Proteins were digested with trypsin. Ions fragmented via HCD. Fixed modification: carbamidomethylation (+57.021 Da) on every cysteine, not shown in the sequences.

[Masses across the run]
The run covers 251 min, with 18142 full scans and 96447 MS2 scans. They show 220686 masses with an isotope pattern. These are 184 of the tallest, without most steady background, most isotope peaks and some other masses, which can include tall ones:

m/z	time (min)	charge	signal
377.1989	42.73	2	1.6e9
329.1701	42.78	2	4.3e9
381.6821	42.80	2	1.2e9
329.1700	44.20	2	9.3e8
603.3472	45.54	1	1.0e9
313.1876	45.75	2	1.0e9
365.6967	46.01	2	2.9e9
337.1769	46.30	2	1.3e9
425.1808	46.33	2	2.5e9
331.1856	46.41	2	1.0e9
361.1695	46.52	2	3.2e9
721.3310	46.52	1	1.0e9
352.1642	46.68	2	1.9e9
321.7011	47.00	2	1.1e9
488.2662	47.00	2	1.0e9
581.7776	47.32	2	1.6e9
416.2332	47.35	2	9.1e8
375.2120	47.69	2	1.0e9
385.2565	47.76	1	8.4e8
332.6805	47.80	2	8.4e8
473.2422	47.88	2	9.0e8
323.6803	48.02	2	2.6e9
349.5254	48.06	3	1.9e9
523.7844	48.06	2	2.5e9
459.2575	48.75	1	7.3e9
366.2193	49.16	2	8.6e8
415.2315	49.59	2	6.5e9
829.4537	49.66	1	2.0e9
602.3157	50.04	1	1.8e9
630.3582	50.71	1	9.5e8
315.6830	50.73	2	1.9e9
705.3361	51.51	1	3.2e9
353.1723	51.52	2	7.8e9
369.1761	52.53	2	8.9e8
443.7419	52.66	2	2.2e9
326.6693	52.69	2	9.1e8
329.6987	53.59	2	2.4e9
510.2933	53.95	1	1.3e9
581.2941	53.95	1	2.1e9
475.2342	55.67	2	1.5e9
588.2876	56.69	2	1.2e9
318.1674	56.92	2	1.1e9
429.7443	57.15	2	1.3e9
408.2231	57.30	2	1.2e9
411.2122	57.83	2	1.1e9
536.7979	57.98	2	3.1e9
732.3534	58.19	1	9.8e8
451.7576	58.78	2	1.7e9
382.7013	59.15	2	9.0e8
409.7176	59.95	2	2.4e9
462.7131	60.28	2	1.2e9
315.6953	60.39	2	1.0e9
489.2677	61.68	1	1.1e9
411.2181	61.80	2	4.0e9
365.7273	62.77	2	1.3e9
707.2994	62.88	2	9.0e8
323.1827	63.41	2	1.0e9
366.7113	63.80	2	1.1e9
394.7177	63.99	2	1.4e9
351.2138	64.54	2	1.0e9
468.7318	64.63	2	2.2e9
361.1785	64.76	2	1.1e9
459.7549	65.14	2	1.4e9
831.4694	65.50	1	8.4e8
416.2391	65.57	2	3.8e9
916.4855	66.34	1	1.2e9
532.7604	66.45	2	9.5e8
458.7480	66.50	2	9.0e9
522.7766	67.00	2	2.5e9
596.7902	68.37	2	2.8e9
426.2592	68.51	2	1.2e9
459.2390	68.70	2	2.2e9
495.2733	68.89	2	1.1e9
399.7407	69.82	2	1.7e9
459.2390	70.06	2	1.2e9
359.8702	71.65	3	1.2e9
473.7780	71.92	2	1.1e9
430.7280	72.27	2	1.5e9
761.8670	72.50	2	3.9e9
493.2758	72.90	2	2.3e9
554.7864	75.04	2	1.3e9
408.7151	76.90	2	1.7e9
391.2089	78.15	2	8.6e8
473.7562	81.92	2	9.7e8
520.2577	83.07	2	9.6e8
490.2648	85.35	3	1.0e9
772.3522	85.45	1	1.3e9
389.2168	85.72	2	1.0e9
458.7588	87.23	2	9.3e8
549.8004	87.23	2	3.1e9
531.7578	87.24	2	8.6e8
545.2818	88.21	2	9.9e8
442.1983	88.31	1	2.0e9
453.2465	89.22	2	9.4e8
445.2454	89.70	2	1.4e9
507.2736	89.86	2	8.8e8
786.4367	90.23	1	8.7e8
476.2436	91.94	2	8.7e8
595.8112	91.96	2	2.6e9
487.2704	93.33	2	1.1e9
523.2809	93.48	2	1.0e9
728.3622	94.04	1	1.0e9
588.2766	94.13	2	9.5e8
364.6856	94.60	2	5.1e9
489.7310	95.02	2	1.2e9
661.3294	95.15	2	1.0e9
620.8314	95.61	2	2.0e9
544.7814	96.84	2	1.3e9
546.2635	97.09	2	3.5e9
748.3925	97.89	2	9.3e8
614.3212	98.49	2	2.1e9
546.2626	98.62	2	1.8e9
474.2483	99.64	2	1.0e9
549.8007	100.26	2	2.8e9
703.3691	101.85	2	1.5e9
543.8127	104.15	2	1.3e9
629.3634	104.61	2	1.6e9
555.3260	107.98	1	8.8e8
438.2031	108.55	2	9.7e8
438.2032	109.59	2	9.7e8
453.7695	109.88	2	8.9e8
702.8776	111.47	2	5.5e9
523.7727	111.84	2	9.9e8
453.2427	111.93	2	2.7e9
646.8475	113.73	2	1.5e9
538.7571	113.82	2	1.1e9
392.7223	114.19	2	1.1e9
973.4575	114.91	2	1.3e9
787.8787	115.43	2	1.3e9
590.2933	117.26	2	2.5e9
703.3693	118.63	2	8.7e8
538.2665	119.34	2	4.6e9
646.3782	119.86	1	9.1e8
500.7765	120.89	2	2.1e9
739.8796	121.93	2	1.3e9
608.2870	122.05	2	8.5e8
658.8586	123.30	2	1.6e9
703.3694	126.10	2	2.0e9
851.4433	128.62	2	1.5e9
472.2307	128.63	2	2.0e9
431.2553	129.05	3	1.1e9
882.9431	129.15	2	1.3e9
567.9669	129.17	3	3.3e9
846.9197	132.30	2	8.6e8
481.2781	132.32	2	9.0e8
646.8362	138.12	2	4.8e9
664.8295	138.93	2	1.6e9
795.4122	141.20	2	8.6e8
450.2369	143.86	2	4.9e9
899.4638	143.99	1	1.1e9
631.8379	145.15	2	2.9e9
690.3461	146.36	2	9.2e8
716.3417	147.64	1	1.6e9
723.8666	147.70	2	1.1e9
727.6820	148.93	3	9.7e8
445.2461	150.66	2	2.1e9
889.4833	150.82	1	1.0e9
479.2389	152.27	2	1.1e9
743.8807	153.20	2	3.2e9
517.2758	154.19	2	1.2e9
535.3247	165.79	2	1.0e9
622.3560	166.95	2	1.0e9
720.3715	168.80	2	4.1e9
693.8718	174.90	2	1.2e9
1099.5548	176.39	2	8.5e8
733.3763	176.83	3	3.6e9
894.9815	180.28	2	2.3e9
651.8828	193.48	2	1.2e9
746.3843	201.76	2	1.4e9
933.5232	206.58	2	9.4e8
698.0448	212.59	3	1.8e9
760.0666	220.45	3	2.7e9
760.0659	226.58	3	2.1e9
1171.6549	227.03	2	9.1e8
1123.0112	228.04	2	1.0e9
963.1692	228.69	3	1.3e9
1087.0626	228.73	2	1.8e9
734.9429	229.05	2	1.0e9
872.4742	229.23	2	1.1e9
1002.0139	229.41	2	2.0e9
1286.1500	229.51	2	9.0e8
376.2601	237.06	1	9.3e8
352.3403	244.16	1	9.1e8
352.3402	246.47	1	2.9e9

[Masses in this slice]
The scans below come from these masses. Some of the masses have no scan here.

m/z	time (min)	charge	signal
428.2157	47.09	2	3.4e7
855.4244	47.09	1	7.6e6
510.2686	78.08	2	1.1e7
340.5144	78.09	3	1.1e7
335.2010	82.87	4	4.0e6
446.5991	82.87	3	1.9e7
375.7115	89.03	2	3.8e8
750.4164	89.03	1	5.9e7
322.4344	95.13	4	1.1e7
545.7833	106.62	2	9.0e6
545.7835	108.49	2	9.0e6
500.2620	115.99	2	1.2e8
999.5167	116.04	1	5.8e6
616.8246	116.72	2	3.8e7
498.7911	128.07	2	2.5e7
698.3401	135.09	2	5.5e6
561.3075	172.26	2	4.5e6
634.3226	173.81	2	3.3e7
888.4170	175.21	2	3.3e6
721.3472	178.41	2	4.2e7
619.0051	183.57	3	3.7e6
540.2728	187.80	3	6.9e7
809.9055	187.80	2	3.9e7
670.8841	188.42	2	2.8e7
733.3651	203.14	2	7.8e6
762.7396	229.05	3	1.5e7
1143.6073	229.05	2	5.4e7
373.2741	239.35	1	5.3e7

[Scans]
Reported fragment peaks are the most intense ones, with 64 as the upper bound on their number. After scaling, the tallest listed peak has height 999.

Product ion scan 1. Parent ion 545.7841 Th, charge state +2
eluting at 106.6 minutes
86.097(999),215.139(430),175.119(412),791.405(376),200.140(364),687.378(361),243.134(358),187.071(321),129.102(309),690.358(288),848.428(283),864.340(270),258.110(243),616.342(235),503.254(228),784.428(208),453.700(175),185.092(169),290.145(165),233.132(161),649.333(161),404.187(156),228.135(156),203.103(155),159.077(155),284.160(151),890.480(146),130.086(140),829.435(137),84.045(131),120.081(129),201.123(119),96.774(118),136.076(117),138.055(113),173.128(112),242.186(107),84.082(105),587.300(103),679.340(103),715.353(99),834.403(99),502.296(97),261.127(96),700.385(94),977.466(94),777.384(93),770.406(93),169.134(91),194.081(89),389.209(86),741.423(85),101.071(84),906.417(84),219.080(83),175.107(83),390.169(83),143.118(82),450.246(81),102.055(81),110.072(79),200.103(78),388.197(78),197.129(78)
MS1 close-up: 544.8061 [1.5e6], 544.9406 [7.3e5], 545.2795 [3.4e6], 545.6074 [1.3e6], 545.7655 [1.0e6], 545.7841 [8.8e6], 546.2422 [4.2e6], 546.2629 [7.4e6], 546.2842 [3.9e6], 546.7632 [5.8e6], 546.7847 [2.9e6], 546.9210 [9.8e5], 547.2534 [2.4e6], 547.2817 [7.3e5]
Proposed peptide: LEAQM(+15.99)LVDR
Conf.: firm, 99%
Fragment ions: immonium E-H2O 84.045, immonium L/I 86.097, immonium Q 101.071, immonium E 102.055, y1 175.119, a2 215.139, b2 243.134, y2 290.145, y3 389.209, y4 502.296, y5 649.333, y6 777.384, y7-CH4SO 784.428, y7 848.428, y8 977.466

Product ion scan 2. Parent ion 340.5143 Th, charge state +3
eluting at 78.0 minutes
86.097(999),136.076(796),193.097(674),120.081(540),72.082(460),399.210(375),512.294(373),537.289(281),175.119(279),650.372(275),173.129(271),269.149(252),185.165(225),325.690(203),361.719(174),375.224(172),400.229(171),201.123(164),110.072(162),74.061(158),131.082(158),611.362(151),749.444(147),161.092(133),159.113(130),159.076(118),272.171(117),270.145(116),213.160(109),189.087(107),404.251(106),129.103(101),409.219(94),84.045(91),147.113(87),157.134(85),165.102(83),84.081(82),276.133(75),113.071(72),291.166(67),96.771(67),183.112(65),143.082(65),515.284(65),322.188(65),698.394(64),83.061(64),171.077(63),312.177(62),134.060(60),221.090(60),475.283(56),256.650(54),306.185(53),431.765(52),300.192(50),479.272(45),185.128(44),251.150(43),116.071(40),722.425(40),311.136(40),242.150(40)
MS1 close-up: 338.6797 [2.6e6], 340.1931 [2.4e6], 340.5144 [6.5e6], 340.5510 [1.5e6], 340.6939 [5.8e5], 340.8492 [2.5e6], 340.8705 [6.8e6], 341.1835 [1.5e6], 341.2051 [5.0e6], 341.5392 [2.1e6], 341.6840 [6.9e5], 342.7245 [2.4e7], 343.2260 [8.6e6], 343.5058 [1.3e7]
Proposed peptide: GYTSVISHR
Conf.: firm, 99%
Fragment ions: immonium V 72.082, immonium T 74.061, immonium L/I 86.097, immonium H 110.072, immonium Y 136.076, internal TS-CO 161.092, internal TS-H2O 171.077, internal IS-CO 173.129, y1 175.119, internal IS-H2O 183.112, internal VI-CO 185.165, internal TS 189.087, a2 193.097, internal IS 201.123, internal VI 213.160, b2 221.090, y4²⁺ 256.650, internal SVI 300.192, y5²⁺ 306.185, y2 312.177, y3 399.210, y7²⁺ 400.229, y4 512.294, y5 611.362, y6 698.394

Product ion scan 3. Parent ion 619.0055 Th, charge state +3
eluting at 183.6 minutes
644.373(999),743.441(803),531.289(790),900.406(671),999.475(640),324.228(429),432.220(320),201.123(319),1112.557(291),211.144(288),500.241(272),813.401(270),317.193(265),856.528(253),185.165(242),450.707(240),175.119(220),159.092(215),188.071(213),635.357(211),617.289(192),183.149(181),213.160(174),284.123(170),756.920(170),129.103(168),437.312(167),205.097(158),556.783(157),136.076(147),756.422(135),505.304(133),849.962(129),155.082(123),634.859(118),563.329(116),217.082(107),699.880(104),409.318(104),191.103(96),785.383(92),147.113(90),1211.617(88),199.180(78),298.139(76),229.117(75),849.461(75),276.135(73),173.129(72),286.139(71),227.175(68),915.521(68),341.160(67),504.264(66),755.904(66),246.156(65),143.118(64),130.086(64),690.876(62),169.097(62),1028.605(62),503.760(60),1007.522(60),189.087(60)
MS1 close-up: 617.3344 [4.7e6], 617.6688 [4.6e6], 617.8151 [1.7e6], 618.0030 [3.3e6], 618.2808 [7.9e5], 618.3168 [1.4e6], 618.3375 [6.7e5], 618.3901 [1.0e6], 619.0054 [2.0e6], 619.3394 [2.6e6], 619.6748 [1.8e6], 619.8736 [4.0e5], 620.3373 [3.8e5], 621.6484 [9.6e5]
Proposed peptide: SEGK(+14.02)NSPADVLVLVDAAR
Conf.: fair, 70%
Competing matches: SE(+14.02)GKNSPADVLVLVDAAR, speculative, 15%
Localization is not certain.
Fragment ions for the first candidate: internal PA 169.097, y1 175.119, internal VL-CO 185.165, a2 189.087, internal VL 213.160, b2 217.082, y2 246.156, internal PAD 284.123, internal ADV 286.139, y3 317.193, y4 432.220, b9²⁺ 450.707, b10²⁺ 500.241, y5 531.289, b11²⁺ 556.783, b6 617.289, y6 644.373, y7 743.441, b8 785.383, y8 856.528, b9 900.406, b10 999.475, b11 1112.557, b12 1211.617

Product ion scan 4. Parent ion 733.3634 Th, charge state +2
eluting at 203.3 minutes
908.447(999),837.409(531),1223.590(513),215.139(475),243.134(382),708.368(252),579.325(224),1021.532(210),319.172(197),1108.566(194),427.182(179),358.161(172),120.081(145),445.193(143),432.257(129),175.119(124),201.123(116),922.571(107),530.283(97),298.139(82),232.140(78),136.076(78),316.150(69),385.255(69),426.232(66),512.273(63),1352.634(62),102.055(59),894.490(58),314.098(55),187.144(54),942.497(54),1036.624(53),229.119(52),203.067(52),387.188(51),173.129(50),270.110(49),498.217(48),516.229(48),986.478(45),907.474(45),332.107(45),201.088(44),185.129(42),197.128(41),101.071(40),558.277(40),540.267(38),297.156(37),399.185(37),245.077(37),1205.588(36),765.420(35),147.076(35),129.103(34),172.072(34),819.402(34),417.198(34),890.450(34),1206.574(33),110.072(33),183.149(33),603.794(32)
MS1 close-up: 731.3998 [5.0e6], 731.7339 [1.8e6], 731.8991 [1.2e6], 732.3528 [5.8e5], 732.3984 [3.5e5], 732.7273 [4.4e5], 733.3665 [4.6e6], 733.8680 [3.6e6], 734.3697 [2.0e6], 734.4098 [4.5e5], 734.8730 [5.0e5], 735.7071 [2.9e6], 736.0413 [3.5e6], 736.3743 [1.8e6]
Proposed peptide: LEDSLAEEFLSGR
Conf.: firm, 99%
Fragment ions: immonium E 102.055, immonium F 120.081, internal SL-CO 173.129, y1 175.119, internal LA 185.129, internal AE 201.088, internal SL 201.123, internal DS 203.067, a2 215.139, y2 232.140, b2 243.134, internal ED 245.077, internal DSL-H2O 298.139, internal EDS-H2O 314.098, internal DSL 316.150, y3 319.172, internal EDS 332.107, b3 358.161, internal DSLA 387.188, a4 417.198, b4-H2O 427.182, y4 432.257, b4 445.193, a5 530.283, b5-H2O 540.267, b5 558.277, y5 579.325, y6 708.368, y7-H2O 819.402, y7 837.409, y8 908.447, y9 1021.532, y10 1108.566, y11-H2O 1205.588, y11-NH3 1206.574, y11 1223.590, y12 1352.634

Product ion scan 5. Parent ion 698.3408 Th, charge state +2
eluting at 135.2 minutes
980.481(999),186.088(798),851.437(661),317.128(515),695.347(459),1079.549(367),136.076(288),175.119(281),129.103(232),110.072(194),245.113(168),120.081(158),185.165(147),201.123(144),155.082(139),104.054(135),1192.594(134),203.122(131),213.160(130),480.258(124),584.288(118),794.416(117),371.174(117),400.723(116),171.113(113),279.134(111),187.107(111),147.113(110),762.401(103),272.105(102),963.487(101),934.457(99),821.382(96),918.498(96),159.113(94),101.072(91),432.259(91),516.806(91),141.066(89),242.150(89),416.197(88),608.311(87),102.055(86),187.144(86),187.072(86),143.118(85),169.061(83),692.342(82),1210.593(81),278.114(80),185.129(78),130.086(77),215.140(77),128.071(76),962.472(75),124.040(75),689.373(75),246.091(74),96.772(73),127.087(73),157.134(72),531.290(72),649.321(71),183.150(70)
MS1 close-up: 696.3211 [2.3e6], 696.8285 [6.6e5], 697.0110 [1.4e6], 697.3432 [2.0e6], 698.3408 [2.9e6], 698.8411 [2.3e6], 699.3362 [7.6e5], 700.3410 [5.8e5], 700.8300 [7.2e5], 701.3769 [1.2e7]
Proposed peptide: ANMVEGVSQGFTR
Conf.: firm, 99%
Fragment ions: immonium Q 101.072, immonium E 102.055, immonium M 104.054, immonium F 120.081, internal VS-CO 159.113, b2-NH3 169.061, y1 175.119, b2 186.088, internal EG 187.072, internal VS 187.107, internal NM 246.091, b3 317.128, b4 416.197, y4 480.258, y5 608.311, y6 695.347, y7 794.416, y8 851.437, y9-H2O 962.472, y9 980.481, y10 1079.549, y11 1210.593

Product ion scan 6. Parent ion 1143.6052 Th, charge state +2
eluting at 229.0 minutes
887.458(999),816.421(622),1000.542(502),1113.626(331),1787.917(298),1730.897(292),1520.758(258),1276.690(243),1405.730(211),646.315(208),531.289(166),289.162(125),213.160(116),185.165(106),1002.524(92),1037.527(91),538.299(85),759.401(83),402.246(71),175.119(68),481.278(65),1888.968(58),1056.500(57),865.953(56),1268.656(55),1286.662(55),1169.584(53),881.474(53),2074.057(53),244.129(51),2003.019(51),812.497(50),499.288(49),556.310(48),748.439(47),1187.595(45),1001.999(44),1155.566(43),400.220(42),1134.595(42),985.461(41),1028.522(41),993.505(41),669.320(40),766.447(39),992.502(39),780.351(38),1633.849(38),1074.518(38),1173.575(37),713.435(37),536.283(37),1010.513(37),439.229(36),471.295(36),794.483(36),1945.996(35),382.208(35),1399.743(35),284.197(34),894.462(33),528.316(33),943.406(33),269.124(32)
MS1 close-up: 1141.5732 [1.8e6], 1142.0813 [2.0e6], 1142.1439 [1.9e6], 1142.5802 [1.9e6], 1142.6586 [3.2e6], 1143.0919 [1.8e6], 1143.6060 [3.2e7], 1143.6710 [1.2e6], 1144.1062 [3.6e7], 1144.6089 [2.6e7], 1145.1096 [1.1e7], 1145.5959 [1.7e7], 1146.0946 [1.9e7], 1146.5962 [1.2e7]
Proposed peptide: LVAGGTGPLDEYLIAGLDEINR
Conf.: firm, 99%
Fragment ions: y1 175.119, a2 185.165, b2 213.160, b3 284.197, y2 289.162, y3 402.246, a6 471.295, b6-H2O 481.278, b6 499.288, a7 528.316, y4 531.289, b7-H2O 538.299, b7 556.310, y5 646.315, b9-H2O 748.439, y6 759.401, b9 766.447, y7 816.421, y15²⁺ 865.953, b10 881.474, y8 887.458, y16²⁺ 894.462, b11-H2O 992.502, b11-H2O+i 993.505, y9 1000.542, y19²⁺ 1001.999, b11 1010.513, y20-H2O²⁺ 1028.522, y20²⁺ 1037.527, y10 1113.626, p-H2O²⁺ 1134.595, b12-H2O 1155.566, b12 1173.575, b13-H2O 1268.656, y11 1276.690, b13 1286.662, b14 1399.743, y12 1405.730, y13 1520.758, y14 1633.849, y15 1730.897, y16 1787.917, y17 1888.968, y18 1945.996, y19 2003.019, y20 2074.057

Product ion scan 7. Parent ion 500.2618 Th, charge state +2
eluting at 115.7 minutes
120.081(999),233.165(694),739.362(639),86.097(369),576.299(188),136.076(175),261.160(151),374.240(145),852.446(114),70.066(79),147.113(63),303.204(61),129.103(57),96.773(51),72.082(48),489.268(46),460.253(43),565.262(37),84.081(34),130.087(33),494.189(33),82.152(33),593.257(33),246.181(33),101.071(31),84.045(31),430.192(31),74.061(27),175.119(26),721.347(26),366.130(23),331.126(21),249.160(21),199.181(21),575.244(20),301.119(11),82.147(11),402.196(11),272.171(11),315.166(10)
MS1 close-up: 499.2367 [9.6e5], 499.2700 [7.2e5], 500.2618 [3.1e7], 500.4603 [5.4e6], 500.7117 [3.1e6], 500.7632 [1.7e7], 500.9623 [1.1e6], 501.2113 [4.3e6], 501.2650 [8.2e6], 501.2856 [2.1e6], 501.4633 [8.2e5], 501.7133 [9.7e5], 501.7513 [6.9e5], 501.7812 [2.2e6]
Proposed peptide: FLYSDAGVK
Conf.: firm, 99%
Fragment ions: immonium V 72.082, immonium K-NH3 84.081, immonium L/I 86.097, immonium F 120.081, y1-H2O 129.103, y1-NH3 130.087, immonium Y 136.076, y1 147.113, a2 233.165, y2 246.181, b2 261.160, y3 303.204, internal SDAG 331.126, internal YSD 366.130, y4 374.240, y5 489.268, y6 576.299, y7-H2O 721.347, y7 739.362, y8 852.446

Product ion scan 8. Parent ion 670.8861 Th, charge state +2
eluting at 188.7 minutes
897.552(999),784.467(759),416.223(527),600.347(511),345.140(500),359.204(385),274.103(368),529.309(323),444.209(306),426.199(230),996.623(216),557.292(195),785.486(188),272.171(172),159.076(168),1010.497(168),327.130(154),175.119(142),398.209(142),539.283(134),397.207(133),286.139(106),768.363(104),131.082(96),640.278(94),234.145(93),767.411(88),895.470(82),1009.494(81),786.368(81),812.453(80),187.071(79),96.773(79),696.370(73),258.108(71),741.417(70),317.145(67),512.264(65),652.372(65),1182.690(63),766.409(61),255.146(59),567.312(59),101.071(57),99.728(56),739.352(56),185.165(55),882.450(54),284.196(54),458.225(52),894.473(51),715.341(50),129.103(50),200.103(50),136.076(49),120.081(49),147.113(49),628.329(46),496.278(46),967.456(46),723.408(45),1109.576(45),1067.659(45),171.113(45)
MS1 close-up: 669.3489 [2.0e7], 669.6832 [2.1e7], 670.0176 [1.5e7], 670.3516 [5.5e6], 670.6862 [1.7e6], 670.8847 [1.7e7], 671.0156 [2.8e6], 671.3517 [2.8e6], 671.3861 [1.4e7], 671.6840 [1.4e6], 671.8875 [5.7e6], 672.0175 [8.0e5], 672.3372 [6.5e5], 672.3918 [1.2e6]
Proposed peptide: unassigned

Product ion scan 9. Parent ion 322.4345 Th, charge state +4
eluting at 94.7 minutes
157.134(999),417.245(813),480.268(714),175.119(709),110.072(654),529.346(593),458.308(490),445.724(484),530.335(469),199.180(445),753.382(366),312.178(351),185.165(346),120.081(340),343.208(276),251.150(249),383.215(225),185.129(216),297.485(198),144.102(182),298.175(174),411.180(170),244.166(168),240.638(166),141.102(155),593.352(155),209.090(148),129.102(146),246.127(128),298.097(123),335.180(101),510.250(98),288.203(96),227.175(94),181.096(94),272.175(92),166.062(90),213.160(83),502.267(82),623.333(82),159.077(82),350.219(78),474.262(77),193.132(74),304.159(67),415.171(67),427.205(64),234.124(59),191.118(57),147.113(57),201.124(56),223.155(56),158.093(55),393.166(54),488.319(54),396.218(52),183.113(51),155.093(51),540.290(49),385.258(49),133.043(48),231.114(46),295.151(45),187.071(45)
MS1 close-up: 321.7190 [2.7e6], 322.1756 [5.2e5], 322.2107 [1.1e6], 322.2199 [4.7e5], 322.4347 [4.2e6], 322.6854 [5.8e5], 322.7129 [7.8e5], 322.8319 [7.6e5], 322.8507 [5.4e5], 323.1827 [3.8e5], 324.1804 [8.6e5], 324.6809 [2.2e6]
Proposed peptide: AIVLHCLPAHR
Conf.: firm, 99%
Fragment ions: immonium H 110.072, immonium C(cam) 133.043, a2 157.134, y1-NH3 158.093, y1 175.119, b2 185.129, internal IV-CO 185.165, internal IV 213.160, internal LH-CO 223.155, y4²⁺ 240.638, internal LH 251.150, y2-NH3 295.151, y7³⁺ 297.485, internal HC 298.097, y2 312.178, y8³⁺ 335.180, internal VLH 350.219, y3 383.215, internal LHC 411.180, y7²⁺ 445.724, y4 480.268, y8²⁺ 502.267, internal VLHC 510.250, y5 593.352, y6 753.382

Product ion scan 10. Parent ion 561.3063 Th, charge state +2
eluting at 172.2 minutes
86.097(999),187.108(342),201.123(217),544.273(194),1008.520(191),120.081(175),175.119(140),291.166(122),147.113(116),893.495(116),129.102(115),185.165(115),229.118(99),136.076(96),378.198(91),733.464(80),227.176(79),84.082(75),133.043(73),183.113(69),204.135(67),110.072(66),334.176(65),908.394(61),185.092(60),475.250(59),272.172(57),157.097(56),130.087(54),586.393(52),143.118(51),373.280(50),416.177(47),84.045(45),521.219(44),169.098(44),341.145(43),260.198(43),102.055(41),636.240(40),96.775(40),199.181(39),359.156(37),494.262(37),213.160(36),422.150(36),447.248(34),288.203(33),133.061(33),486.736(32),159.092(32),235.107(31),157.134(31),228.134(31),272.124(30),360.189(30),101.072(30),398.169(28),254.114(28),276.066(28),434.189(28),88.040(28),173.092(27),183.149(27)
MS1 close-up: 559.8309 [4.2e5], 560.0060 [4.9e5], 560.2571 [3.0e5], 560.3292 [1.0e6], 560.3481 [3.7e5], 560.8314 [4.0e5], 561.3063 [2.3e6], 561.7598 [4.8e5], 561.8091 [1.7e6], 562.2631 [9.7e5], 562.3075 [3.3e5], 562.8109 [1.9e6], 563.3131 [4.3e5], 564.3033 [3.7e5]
Proposed peptide: IDCFNVLLK
Conf.: firm, 99%
Fragment ions: immonium K-NH3 84.082, immonium L/I 86.097, immonium D 88.040, immonium F 120.081, y1-H2O 129.102, y1-NH3 130.087, immonium C(cam) 133.043, y1 147.113, internal VL-CO 185.165, internal LL-CO 199.181, a2 201.123, internal VL 213.160, internal LL 227.176, b2 229.118, y2 260.198, internal DC 276.066, y3 373.280, internal CFN 422.150, y7²⁺ 447.248, internal CFNV 521.219, y5 586.393, y6 733.464, y7 893.495, y8 1008.520

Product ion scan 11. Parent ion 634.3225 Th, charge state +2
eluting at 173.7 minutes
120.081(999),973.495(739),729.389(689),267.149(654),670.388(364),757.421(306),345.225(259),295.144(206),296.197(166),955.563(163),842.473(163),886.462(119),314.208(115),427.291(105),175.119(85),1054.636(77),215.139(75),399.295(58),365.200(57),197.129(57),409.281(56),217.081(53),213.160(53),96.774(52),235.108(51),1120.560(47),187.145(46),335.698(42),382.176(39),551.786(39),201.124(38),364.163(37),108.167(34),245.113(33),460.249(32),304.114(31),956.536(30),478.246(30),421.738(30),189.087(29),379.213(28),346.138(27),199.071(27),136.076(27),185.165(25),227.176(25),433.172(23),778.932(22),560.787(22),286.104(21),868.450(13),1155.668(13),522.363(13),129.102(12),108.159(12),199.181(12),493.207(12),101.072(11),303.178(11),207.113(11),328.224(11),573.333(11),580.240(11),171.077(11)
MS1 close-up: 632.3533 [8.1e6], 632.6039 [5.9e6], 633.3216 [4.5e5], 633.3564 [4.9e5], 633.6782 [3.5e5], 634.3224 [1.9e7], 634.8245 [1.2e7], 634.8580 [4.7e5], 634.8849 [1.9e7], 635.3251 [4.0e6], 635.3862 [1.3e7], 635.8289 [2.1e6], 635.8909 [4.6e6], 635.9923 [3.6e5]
Proposed peptide: FFSESPLDGLR
Conf.: firm, 99%
Fragment ions: immonium F 120.081, y1 175.119, internal SE-CO 189.087, internal SE-H2O 199.071, internal FS-CO 207.113, internal SE 217.081, internal FS 235.108, a2 267.149, internal SES-H2O 286.104, b2 295.144, internal SES 304.114, y6²⁺ 335.698, y3 345.225, b3-H2O 364.163, y7²⁺ 379.213, b3 382.176, y4 460.249, y9-H2O²⁺ 478.246, b4-H2O 493.207, y10-H2O²⁺ 551.786, y10²⁺ 560.787, y5 573.333, b5-H2O 580.240, y6 670.388, y7 757.421, y8-H2O 868.450, y8 886.462, y9 973.495, y10 1120.560

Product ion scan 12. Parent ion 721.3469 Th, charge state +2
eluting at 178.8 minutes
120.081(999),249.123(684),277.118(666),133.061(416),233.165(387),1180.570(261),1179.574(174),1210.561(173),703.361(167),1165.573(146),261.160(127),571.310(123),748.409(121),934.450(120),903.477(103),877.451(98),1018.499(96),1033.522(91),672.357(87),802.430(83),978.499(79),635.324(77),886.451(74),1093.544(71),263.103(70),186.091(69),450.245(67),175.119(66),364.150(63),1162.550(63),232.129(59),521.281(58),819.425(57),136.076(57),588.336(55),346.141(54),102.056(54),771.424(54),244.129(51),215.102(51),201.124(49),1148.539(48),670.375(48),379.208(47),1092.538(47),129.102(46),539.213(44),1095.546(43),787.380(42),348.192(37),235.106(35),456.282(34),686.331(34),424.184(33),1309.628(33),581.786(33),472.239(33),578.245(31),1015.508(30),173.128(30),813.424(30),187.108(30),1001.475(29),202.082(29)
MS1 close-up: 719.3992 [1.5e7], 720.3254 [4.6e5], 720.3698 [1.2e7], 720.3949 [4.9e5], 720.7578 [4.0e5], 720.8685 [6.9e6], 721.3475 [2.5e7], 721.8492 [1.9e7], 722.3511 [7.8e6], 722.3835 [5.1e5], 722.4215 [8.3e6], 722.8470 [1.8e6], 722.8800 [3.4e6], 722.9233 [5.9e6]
Proposed peptide: not identified

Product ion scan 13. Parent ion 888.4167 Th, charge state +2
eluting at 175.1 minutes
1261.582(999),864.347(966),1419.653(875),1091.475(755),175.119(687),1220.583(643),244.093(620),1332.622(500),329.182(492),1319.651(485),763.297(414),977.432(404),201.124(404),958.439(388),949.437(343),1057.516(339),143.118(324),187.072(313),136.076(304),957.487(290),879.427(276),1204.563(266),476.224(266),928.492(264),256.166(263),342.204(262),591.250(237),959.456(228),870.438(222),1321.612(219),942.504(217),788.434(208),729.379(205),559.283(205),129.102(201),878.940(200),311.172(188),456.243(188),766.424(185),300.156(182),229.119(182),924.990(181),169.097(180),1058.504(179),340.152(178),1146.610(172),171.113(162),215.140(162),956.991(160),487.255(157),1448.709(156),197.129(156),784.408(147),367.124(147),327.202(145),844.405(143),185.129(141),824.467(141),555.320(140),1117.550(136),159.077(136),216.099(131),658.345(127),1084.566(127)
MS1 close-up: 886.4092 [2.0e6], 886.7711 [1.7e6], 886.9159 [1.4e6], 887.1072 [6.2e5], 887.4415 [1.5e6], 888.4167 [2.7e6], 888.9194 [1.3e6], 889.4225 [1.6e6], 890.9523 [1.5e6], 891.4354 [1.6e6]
Proposed peptide: GEGISAGLNITGDDWDR
Conf.: firm, 99%
Fragment ions: internal GI-CO 143.118, a2 159.077, internal GI 171.113, y1 175.119, b2 187.072, internal IT-H2O 197.129, internal IS 201.124, internal IT 215.140, a3 216.099, b3 244.093, internal EGI 300.156, internal NIT-H2O 311.172, internal NIT 329.182, y3 476.224, y4 591.250, y6 763.297, y7 864.347, y8 977.432, y9 1091.475, y10 1204.563, y11 1261.582, y12 1332.622, y13 1419.653

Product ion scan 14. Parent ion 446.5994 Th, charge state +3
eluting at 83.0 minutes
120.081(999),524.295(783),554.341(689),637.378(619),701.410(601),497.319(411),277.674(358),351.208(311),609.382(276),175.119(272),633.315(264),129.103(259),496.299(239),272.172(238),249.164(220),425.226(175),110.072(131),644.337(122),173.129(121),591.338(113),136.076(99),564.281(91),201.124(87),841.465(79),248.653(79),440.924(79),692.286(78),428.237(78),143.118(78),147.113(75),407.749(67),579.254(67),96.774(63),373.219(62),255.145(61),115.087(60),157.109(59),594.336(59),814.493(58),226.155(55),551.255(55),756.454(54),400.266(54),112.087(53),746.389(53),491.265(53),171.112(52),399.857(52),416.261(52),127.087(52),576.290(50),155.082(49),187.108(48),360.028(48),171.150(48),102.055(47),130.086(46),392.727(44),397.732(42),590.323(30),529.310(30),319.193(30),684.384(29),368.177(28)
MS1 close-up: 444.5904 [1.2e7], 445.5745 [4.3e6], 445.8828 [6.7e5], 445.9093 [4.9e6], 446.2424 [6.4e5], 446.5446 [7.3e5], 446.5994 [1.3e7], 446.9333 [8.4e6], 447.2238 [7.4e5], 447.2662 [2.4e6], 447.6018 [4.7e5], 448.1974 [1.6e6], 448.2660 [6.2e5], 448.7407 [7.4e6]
Proposed peptide: RPGGGVIFGPKPR
Conf.: firm, 99%
Fragment ions: immonium R-NH3 112.087, immonium F 120.081, internal PG-CO 127.087, internal PG 155.082, y1-H2O 157.109, y1 175.119, internal PK 226.155, y4²⁺ 249.164, y2-NH3 255.145, y2 272.172, y5²⁺ 277.674, b7²⁺ 319.193, y6²⁺ 351.208, b8²⁺ 392.727, y3 400.266, y7²⁺ 407.749, b5 425.226, p-NH3³⁺ 440.924, a6 496.299, y4 497.319, b6 524.295, y5 554.341, y12²⁺ 591.338, a7 609.382, b7 637.378, y6-NH3 684.384, y6 701.410, y7 814.493, b9 841.465

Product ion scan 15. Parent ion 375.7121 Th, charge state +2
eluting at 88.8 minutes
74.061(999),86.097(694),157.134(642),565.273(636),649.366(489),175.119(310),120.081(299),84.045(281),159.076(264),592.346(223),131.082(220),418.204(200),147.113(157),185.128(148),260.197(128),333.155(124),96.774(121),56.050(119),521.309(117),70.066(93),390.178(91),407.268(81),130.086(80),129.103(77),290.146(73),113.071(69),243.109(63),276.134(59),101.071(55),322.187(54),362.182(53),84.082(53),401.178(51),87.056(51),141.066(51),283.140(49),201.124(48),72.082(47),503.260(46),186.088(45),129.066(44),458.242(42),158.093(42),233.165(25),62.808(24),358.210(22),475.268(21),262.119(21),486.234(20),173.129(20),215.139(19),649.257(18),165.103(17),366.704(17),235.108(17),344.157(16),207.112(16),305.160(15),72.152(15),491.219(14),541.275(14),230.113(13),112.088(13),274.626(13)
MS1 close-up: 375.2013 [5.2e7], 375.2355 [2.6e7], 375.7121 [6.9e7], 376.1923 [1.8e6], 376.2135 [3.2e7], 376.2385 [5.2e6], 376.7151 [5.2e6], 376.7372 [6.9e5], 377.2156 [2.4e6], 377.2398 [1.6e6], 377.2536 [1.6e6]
Proposed peptide: TGANFLK
Conf.: firm, 99%
Fragment ions: a1 74.061, immonium K-NH3 84.082, immonium L/I 86.097, immonium N 87.056, internal GA-CO 101.071, immonium F 120.081, internal GA 129.066, y1-H2O 129.103, y1-NH3 130.086, a2 131.082, b2-H2O 141.066, y1 147.113, internal AN-CO 158.093, b2 159.076, internal AN 186.088, b3 230.113, internal GAN 243.109, y2 260.197, internal NF 262.119, internal ANF 333.155, b4 344.157, p-H2O²⁺ 366.704, internal GANF 390.178, y3 407.268, b5 491.219, y4 521.309, y5 592.346, y6 649.366

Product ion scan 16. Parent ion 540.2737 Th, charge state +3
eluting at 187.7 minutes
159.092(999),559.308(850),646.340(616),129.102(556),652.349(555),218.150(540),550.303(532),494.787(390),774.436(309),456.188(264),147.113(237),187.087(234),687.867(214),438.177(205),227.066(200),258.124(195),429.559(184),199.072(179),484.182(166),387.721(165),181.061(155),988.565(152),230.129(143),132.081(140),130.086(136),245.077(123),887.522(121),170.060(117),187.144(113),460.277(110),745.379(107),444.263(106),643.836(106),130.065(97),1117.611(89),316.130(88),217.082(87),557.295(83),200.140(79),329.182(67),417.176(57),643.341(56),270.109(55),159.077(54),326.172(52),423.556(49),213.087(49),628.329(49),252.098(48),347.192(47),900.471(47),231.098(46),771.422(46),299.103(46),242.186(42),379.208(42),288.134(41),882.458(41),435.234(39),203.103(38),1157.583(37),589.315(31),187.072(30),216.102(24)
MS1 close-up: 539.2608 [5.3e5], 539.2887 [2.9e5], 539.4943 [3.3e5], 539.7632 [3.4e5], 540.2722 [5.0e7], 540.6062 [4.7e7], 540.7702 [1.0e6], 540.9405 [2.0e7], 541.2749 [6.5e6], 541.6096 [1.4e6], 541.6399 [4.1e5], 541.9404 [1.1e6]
Proposed peptide: EDAWETLKGELEAK
Conf.: firm, 99%
Fragment ions: y1-H2O 129.102, y1-NH3 130.086, y1 147.113, internal DA-CO 159.077, immonium W 159.092, internal DA 187.072, y2-H2O 200.140, internal ET-CO 203.103, internal ET-H2O 213.087, a2 217.082, y2 218.150, b2-H2O 227.066, internal AW-CO 230.129, internal ET 231.098, internal LK 242.186, b2 245.077, internal AW 258.124, internal WE-CO 288.134, internal WE 316.130, y3-H2O 329.182, y3 347.192, y7-NH3²⁺ 379.208, y7²⁺ 387.721, internal WET 417.176, y11³⁺ 435.234, y8²⁺ 444.263, y4 460.277, b4-H2O 484.182, y9²⁺ 494.787, y10-H2O²⁺ 550.303, y10²⁺ 559.308, y5 589.315, y6-H2O 628.329, y11-H2O²⁺ 643.341, y11-NH3²⁺ 643.836, y6 646.340, y11²⁺ 652.349, y12²⁺ 687.867, y13²⁺ 745.379, y7 774.436, y8 887.522, y9 988.565, y10 1117.611

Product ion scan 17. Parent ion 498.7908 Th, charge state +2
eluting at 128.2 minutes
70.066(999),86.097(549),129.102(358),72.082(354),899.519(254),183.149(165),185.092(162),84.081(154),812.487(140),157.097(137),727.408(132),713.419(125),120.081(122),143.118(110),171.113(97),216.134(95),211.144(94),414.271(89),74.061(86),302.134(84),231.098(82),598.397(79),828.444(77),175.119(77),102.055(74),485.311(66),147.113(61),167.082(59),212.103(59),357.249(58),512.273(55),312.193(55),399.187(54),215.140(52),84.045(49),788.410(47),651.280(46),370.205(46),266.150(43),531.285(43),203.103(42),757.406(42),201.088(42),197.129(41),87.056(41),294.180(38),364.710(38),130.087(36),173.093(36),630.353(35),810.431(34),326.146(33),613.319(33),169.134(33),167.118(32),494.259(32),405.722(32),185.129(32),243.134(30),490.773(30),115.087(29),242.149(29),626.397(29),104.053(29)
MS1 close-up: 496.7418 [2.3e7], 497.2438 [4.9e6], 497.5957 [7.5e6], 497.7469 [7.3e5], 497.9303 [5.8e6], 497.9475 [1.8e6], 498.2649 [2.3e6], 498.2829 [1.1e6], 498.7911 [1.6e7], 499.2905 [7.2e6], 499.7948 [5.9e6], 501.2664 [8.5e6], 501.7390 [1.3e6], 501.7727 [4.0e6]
Proposed peptide: PSVDLAGPLK
Conf.: firm, 99%
Fragment ions: immonium P 70.066, immonium V 72.082, immonium K-NH3 84.081, immonium L/I 86.097, y1-H2O 129.102, y1-NH3 130.087, y1 147.113, a2 157.097, b2-H2O 167.082, internal PL-CO 183.149, b2 185.092, internal LA 185.129, internal PL 211.144, internal LAG 242.149, b3-H2O 266.150, internal SVD 302.134, y3 357.249, b4 399.187, y4 414.271, y5 485.311, b5-H2O 494.259, b5 512.273, y6 598.397, y7 713.419, y8 812.487, y9 899.519

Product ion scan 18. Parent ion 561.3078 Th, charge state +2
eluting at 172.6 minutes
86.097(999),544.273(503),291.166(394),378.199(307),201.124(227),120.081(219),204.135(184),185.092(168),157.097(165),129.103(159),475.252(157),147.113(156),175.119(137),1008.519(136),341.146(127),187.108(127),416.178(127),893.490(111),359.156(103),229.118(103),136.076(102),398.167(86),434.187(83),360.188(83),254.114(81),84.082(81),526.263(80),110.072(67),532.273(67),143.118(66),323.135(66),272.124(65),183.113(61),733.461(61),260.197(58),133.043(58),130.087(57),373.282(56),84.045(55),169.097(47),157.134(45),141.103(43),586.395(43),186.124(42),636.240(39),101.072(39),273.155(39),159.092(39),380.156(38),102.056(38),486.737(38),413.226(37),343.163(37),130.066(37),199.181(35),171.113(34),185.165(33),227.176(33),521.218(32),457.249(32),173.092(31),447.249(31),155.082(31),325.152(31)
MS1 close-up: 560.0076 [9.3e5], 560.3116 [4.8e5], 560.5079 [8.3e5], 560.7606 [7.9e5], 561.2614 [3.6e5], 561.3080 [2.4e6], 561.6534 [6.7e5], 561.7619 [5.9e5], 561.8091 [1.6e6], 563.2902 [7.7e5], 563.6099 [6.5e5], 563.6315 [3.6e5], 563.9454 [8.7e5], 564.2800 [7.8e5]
Same precursor as scan 10 and at about the same time. Recurring here: scan 10's y1, y2, y3, y5, y6, y7, y7²⁺ and y8.
Proposed peptide: IDCFNVLLK
Conf.: good, 95%
Fragment ions: immonium K-NH3 84.082, immonium L/I 86.097, immonium F 120.081, y1-H2O 129.103, y1-NH3 130.087, immonium C(cam) 133.043, y1 147.113, a2 201.124, b2 229.118, y2 260.197, y3 373.282, y7²⁺ 447.249, internal CFNV 521.218, y5 586.395, y6 733.461, y7 893.490, y8 1008.519

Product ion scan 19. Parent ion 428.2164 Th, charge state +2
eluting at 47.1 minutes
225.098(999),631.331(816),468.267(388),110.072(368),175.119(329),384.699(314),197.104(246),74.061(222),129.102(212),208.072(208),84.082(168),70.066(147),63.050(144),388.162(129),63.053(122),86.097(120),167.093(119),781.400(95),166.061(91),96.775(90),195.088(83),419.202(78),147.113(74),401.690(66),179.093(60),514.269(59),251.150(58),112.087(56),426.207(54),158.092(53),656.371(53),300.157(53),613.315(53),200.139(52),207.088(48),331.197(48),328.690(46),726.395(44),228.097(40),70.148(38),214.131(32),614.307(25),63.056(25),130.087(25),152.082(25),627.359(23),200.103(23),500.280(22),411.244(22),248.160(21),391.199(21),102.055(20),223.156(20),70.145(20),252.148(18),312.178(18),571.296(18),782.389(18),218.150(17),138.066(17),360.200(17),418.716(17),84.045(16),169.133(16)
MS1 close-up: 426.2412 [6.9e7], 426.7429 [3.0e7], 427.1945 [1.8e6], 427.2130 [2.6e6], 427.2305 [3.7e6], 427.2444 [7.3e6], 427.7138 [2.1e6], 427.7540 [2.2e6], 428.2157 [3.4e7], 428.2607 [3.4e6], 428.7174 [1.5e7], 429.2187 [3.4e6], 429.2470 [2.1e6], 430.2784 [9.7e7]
Proposed peptide: SHYGVHR
Conf.: firm, 99%
Fragment ions: immonium H 110.072, immonium R-NH3 112.087, y1-NH3 158.092, y1 175.119, a2 197.104, b2-H2O 207.088, b2 225.098, y2 312.178, y6²⁺ 384.699, b3 388.162, y3 411.244, y4 468.267, y5-NH3 614.307, y5 631.331

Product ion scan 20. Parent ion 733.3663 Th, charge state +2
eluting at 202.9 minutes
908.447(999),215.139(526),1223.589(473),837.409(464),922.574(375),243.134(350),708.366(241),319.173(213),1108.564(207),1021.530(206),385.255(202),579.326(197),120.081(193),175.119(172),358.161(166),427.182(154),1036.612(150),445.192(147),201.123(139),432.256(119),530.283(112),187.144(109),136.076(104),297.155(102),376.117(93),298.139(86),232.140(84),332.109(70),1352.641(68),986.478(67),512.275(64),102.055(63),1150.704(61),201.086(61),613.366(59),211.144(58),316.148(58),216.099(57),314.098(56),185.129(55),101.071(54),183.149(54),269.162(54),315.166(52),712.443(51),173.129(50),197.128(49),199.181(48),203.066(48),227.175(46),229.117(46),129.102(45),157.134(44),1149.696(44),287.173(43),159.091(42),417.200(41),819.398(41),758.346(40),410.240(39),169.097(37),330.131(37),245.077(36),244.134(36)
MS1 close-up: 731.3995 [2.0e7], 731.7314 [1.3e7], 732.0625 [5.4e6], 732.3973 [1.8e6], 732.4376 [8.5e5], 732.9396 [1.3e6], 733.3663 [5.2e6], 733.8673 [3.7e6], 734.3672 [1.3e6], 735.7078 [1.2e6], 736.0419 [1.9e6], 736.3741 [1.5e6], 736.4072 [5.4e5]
The same precursor as scan 4 and at about the same time. Recurring here: scan 4's y5, y6, y7, y8, y9, y10, y11 and y12.
Proposed peptide: LEDSLAEEFLSGR
Conf.: firm, 99%
Fragment ions: immonium E 102.055, immonium F 120.081, internal LA-CO 157.134, internal SL-CO 173.129, y1 175.119, internal LA 185.129, internal AE 201.086, internal SL 201.123, internal DS 203.066, a2 215.139, y2 232.140, b2 243.134, b2+i 244.134, internal ED 245.077, internal DSL-H2O 298.139, internal EDS-H2O 314.098, internal DSL 316.148, y3 319.173, internal AEE 330.131, internal EDS 332.109, b3 358.161, a4 417.200, b4-H2O 427.182, y4 432.256, b4 445.192, y5 579.326, y6 708.366, y7-H2O 819.398, y7 837.409, y8 908.447, y9 1021.530, y10 1108.564, y11 1223.589, y12 1352.641

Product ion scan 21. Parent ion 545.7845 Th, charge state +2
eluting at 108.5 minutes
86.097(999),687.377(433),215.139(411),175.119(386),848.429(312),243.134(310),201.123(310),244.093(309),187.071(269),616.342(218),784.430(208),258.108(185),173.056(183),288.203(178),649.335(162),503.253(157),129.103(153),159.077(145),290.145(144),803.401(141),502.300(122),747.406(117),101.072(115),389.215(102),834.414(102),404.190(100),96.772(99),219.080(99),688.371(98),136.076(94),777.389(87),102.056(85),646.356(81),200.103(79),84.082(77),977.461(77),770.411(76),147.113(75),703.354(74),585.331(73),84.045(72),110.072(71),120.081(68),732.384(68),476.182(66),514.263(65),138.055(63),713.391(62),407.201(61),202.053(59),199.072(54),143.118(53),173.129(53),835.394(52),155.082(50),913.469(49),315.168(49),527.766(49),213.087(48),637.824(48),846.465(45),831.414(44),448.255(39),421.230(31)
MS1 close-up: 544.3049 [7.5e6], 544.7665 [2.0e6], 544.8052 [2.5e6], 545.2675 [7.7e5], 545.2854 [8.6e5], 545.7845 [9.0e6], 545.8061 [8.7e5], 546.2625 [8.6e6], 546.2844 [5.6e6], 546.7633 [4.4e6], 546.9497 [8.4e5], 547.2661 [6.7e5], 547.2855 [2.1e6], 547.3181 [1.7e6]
The same precursor as scan 1, but 2 min later. The peaks in common include scan 1's y1, y2, y3, y4, y5, y6, y7 and y8.
Proposed peptide: LEAQM(+15.99)LVDR
Conf.: firm, 99%
Fragment ions: immonium E-H2O 84.045, immonium L/I 86.097, immonium Q 101.072, immonium E 102.056, y1 175.119, a2 215.139, b2 243.134, y2 290.145, y3 389.215, internal EAQM(+15.99) 476.182, y4 502.300, y5-CH4SO 585.331, y5 649.335, y6-CH4SO 713.391, y6 777.389, y7-CH4SO 784.430, y7-NH3 831.414, y7 848.429, y8-CH4SO 913.469, y8 977.461

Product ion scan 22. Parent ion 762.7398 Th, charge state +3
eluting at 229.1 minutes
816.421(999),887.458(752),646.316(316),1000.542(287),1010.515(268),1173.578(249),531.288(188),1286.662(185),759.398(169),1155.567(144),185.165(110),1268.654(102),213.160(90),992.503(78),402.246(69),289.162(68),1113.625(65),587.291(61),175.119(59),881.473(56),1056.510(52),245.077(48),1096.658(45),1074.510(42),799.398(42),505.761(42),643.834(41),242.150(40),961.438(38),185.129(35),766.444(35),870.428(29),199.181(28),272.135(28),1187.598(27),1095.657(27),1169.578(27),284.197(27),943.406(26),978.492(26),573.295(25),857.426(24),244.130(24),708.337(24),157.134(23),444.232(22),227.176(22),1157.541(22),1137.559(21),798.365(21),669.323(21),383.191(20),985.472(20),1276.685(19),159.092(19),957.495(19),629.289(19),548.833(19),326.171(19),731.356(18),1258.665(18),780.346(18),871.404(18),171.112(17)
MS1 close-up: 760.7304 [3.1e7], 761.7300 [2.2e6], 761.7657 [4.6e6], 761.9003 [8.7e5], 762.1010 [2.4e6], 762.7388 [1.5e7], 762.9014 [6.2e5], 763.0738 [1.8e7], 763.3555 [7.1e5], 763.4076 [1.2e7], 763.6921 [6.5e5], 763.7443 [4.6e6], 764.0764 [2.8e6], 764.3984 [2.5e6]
The same neutral mass as scan 6, at another charge and at about the same time. The peaks in common include scan 6's y4, y5, y6, y7, y8, y9, y10 and y11.
Proposed peptide: LVAGGTGPLDEYLIAGLDEINR
Conf.: firm, 99%
Fragment ions: internal IA-CO 157.134, internal VA 171.112, y1 175.119, internal IA 185.129, a2 185.165, internal LI-CO 199.181, b2 213.160, internal LI 227.176, internal IAG 242.150, internal DE 245.077, y2-NH3 272.135, b3 284.197, y2 289.162, internal PLD 326.171, internal GPLD 383.191, y3 402.246, y8²⁺ 444.232, y4 531.288, y5-NH3 629.289, y5 646.316, internal PLDEYL 731.356, y6 759.398, b9 766.444, y7-NH3 799.398, y7 816.421, y8-NH3 870.428, b10 881.473, y8 887.458, b11-H2O 992.503, y9 1000.542, b11 1010.515, y10 1113.625, b12-H2O 1155.567, b12 1173.578, a13 1258.665, b13-H2O 1268.654, y11 1276.685, b13 1286.662

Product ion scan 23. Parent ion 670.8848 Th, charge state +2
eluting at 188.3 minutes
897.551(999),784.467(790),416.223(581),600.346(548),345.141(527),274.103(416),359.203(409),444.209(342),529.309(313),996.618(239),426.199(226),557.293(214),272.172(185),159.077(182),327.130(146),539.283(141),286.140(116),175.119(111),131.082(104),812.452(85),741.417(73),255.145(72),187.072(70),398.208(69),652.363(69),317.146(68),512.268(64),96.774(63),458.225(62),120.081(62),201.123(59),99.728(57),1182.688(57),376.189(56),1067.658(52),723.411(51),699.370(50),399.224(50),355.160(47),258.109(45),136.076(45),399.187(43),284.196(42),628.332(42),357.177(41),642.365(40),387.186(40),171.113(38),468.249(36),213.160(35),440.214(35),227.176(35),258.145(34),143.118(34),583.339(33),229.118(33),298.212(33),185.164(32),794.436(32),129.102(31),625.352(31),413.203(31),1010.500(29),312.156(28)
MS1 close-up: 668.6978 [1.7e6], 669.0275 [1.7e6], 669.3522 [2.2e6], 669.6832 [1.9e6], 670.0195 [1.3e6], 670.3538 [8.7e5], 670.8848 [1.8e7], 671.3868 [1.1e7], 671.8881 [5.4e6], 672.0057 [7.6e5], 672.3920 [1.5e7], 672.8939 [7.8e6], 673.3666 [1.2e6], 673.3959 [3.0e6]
Proposed peptide: unidentified

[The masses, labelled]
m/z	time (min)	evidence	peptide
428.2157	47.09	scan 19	SHYGVHR
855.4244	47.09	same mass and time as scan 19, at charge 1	SHYGVHR
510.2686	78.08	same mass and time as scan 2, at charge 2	GYTSVISHR
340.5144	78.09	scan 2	GYTSVISHR
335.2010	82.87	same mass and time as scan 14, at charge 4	RPGGGVIFGPKPR
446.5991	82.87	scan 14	RPGGGVIFGPKPR
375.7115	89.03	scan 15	TGANFLK
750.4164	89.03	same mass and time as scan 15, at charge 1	TGANFLK
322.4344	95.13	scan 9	AIVLHCLPAHR
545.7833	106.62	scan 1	LEAQM(+15.99)LVDR
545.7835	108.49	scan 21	LEAQM(+15.99)LVDR
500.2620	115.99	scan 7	FLYSDAGVK
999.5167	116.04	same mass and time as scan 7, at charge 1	FLYSDAGVK
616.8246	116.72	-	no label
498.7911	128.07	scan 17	PSVDLAGPLK
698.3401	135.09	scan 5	ANMVEGVSQGFTR
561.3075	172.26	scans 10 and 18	IDCFNVLLK
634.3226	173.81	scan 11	FFSESPLDGLR
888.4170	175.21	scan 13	GEGISAGLNITGDDWDR
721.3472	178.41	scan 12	no label
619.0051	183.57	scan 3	SEGK(+14.02)NSPADVLVLVDAAR (site uncertain)
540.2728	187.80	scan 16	EDAWETLKGELEAK
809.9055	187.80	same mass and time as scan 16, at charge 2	EDAWETLKGELEAK
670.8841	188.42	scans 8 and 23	no label
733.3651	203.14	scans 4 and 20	LEDSLAEEFLSGR
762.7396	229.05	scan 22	LVAGGTGPLDEYLIAGLDEINR
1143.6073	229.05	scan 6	LVAGGTGPLDEYLIAGLDEINR
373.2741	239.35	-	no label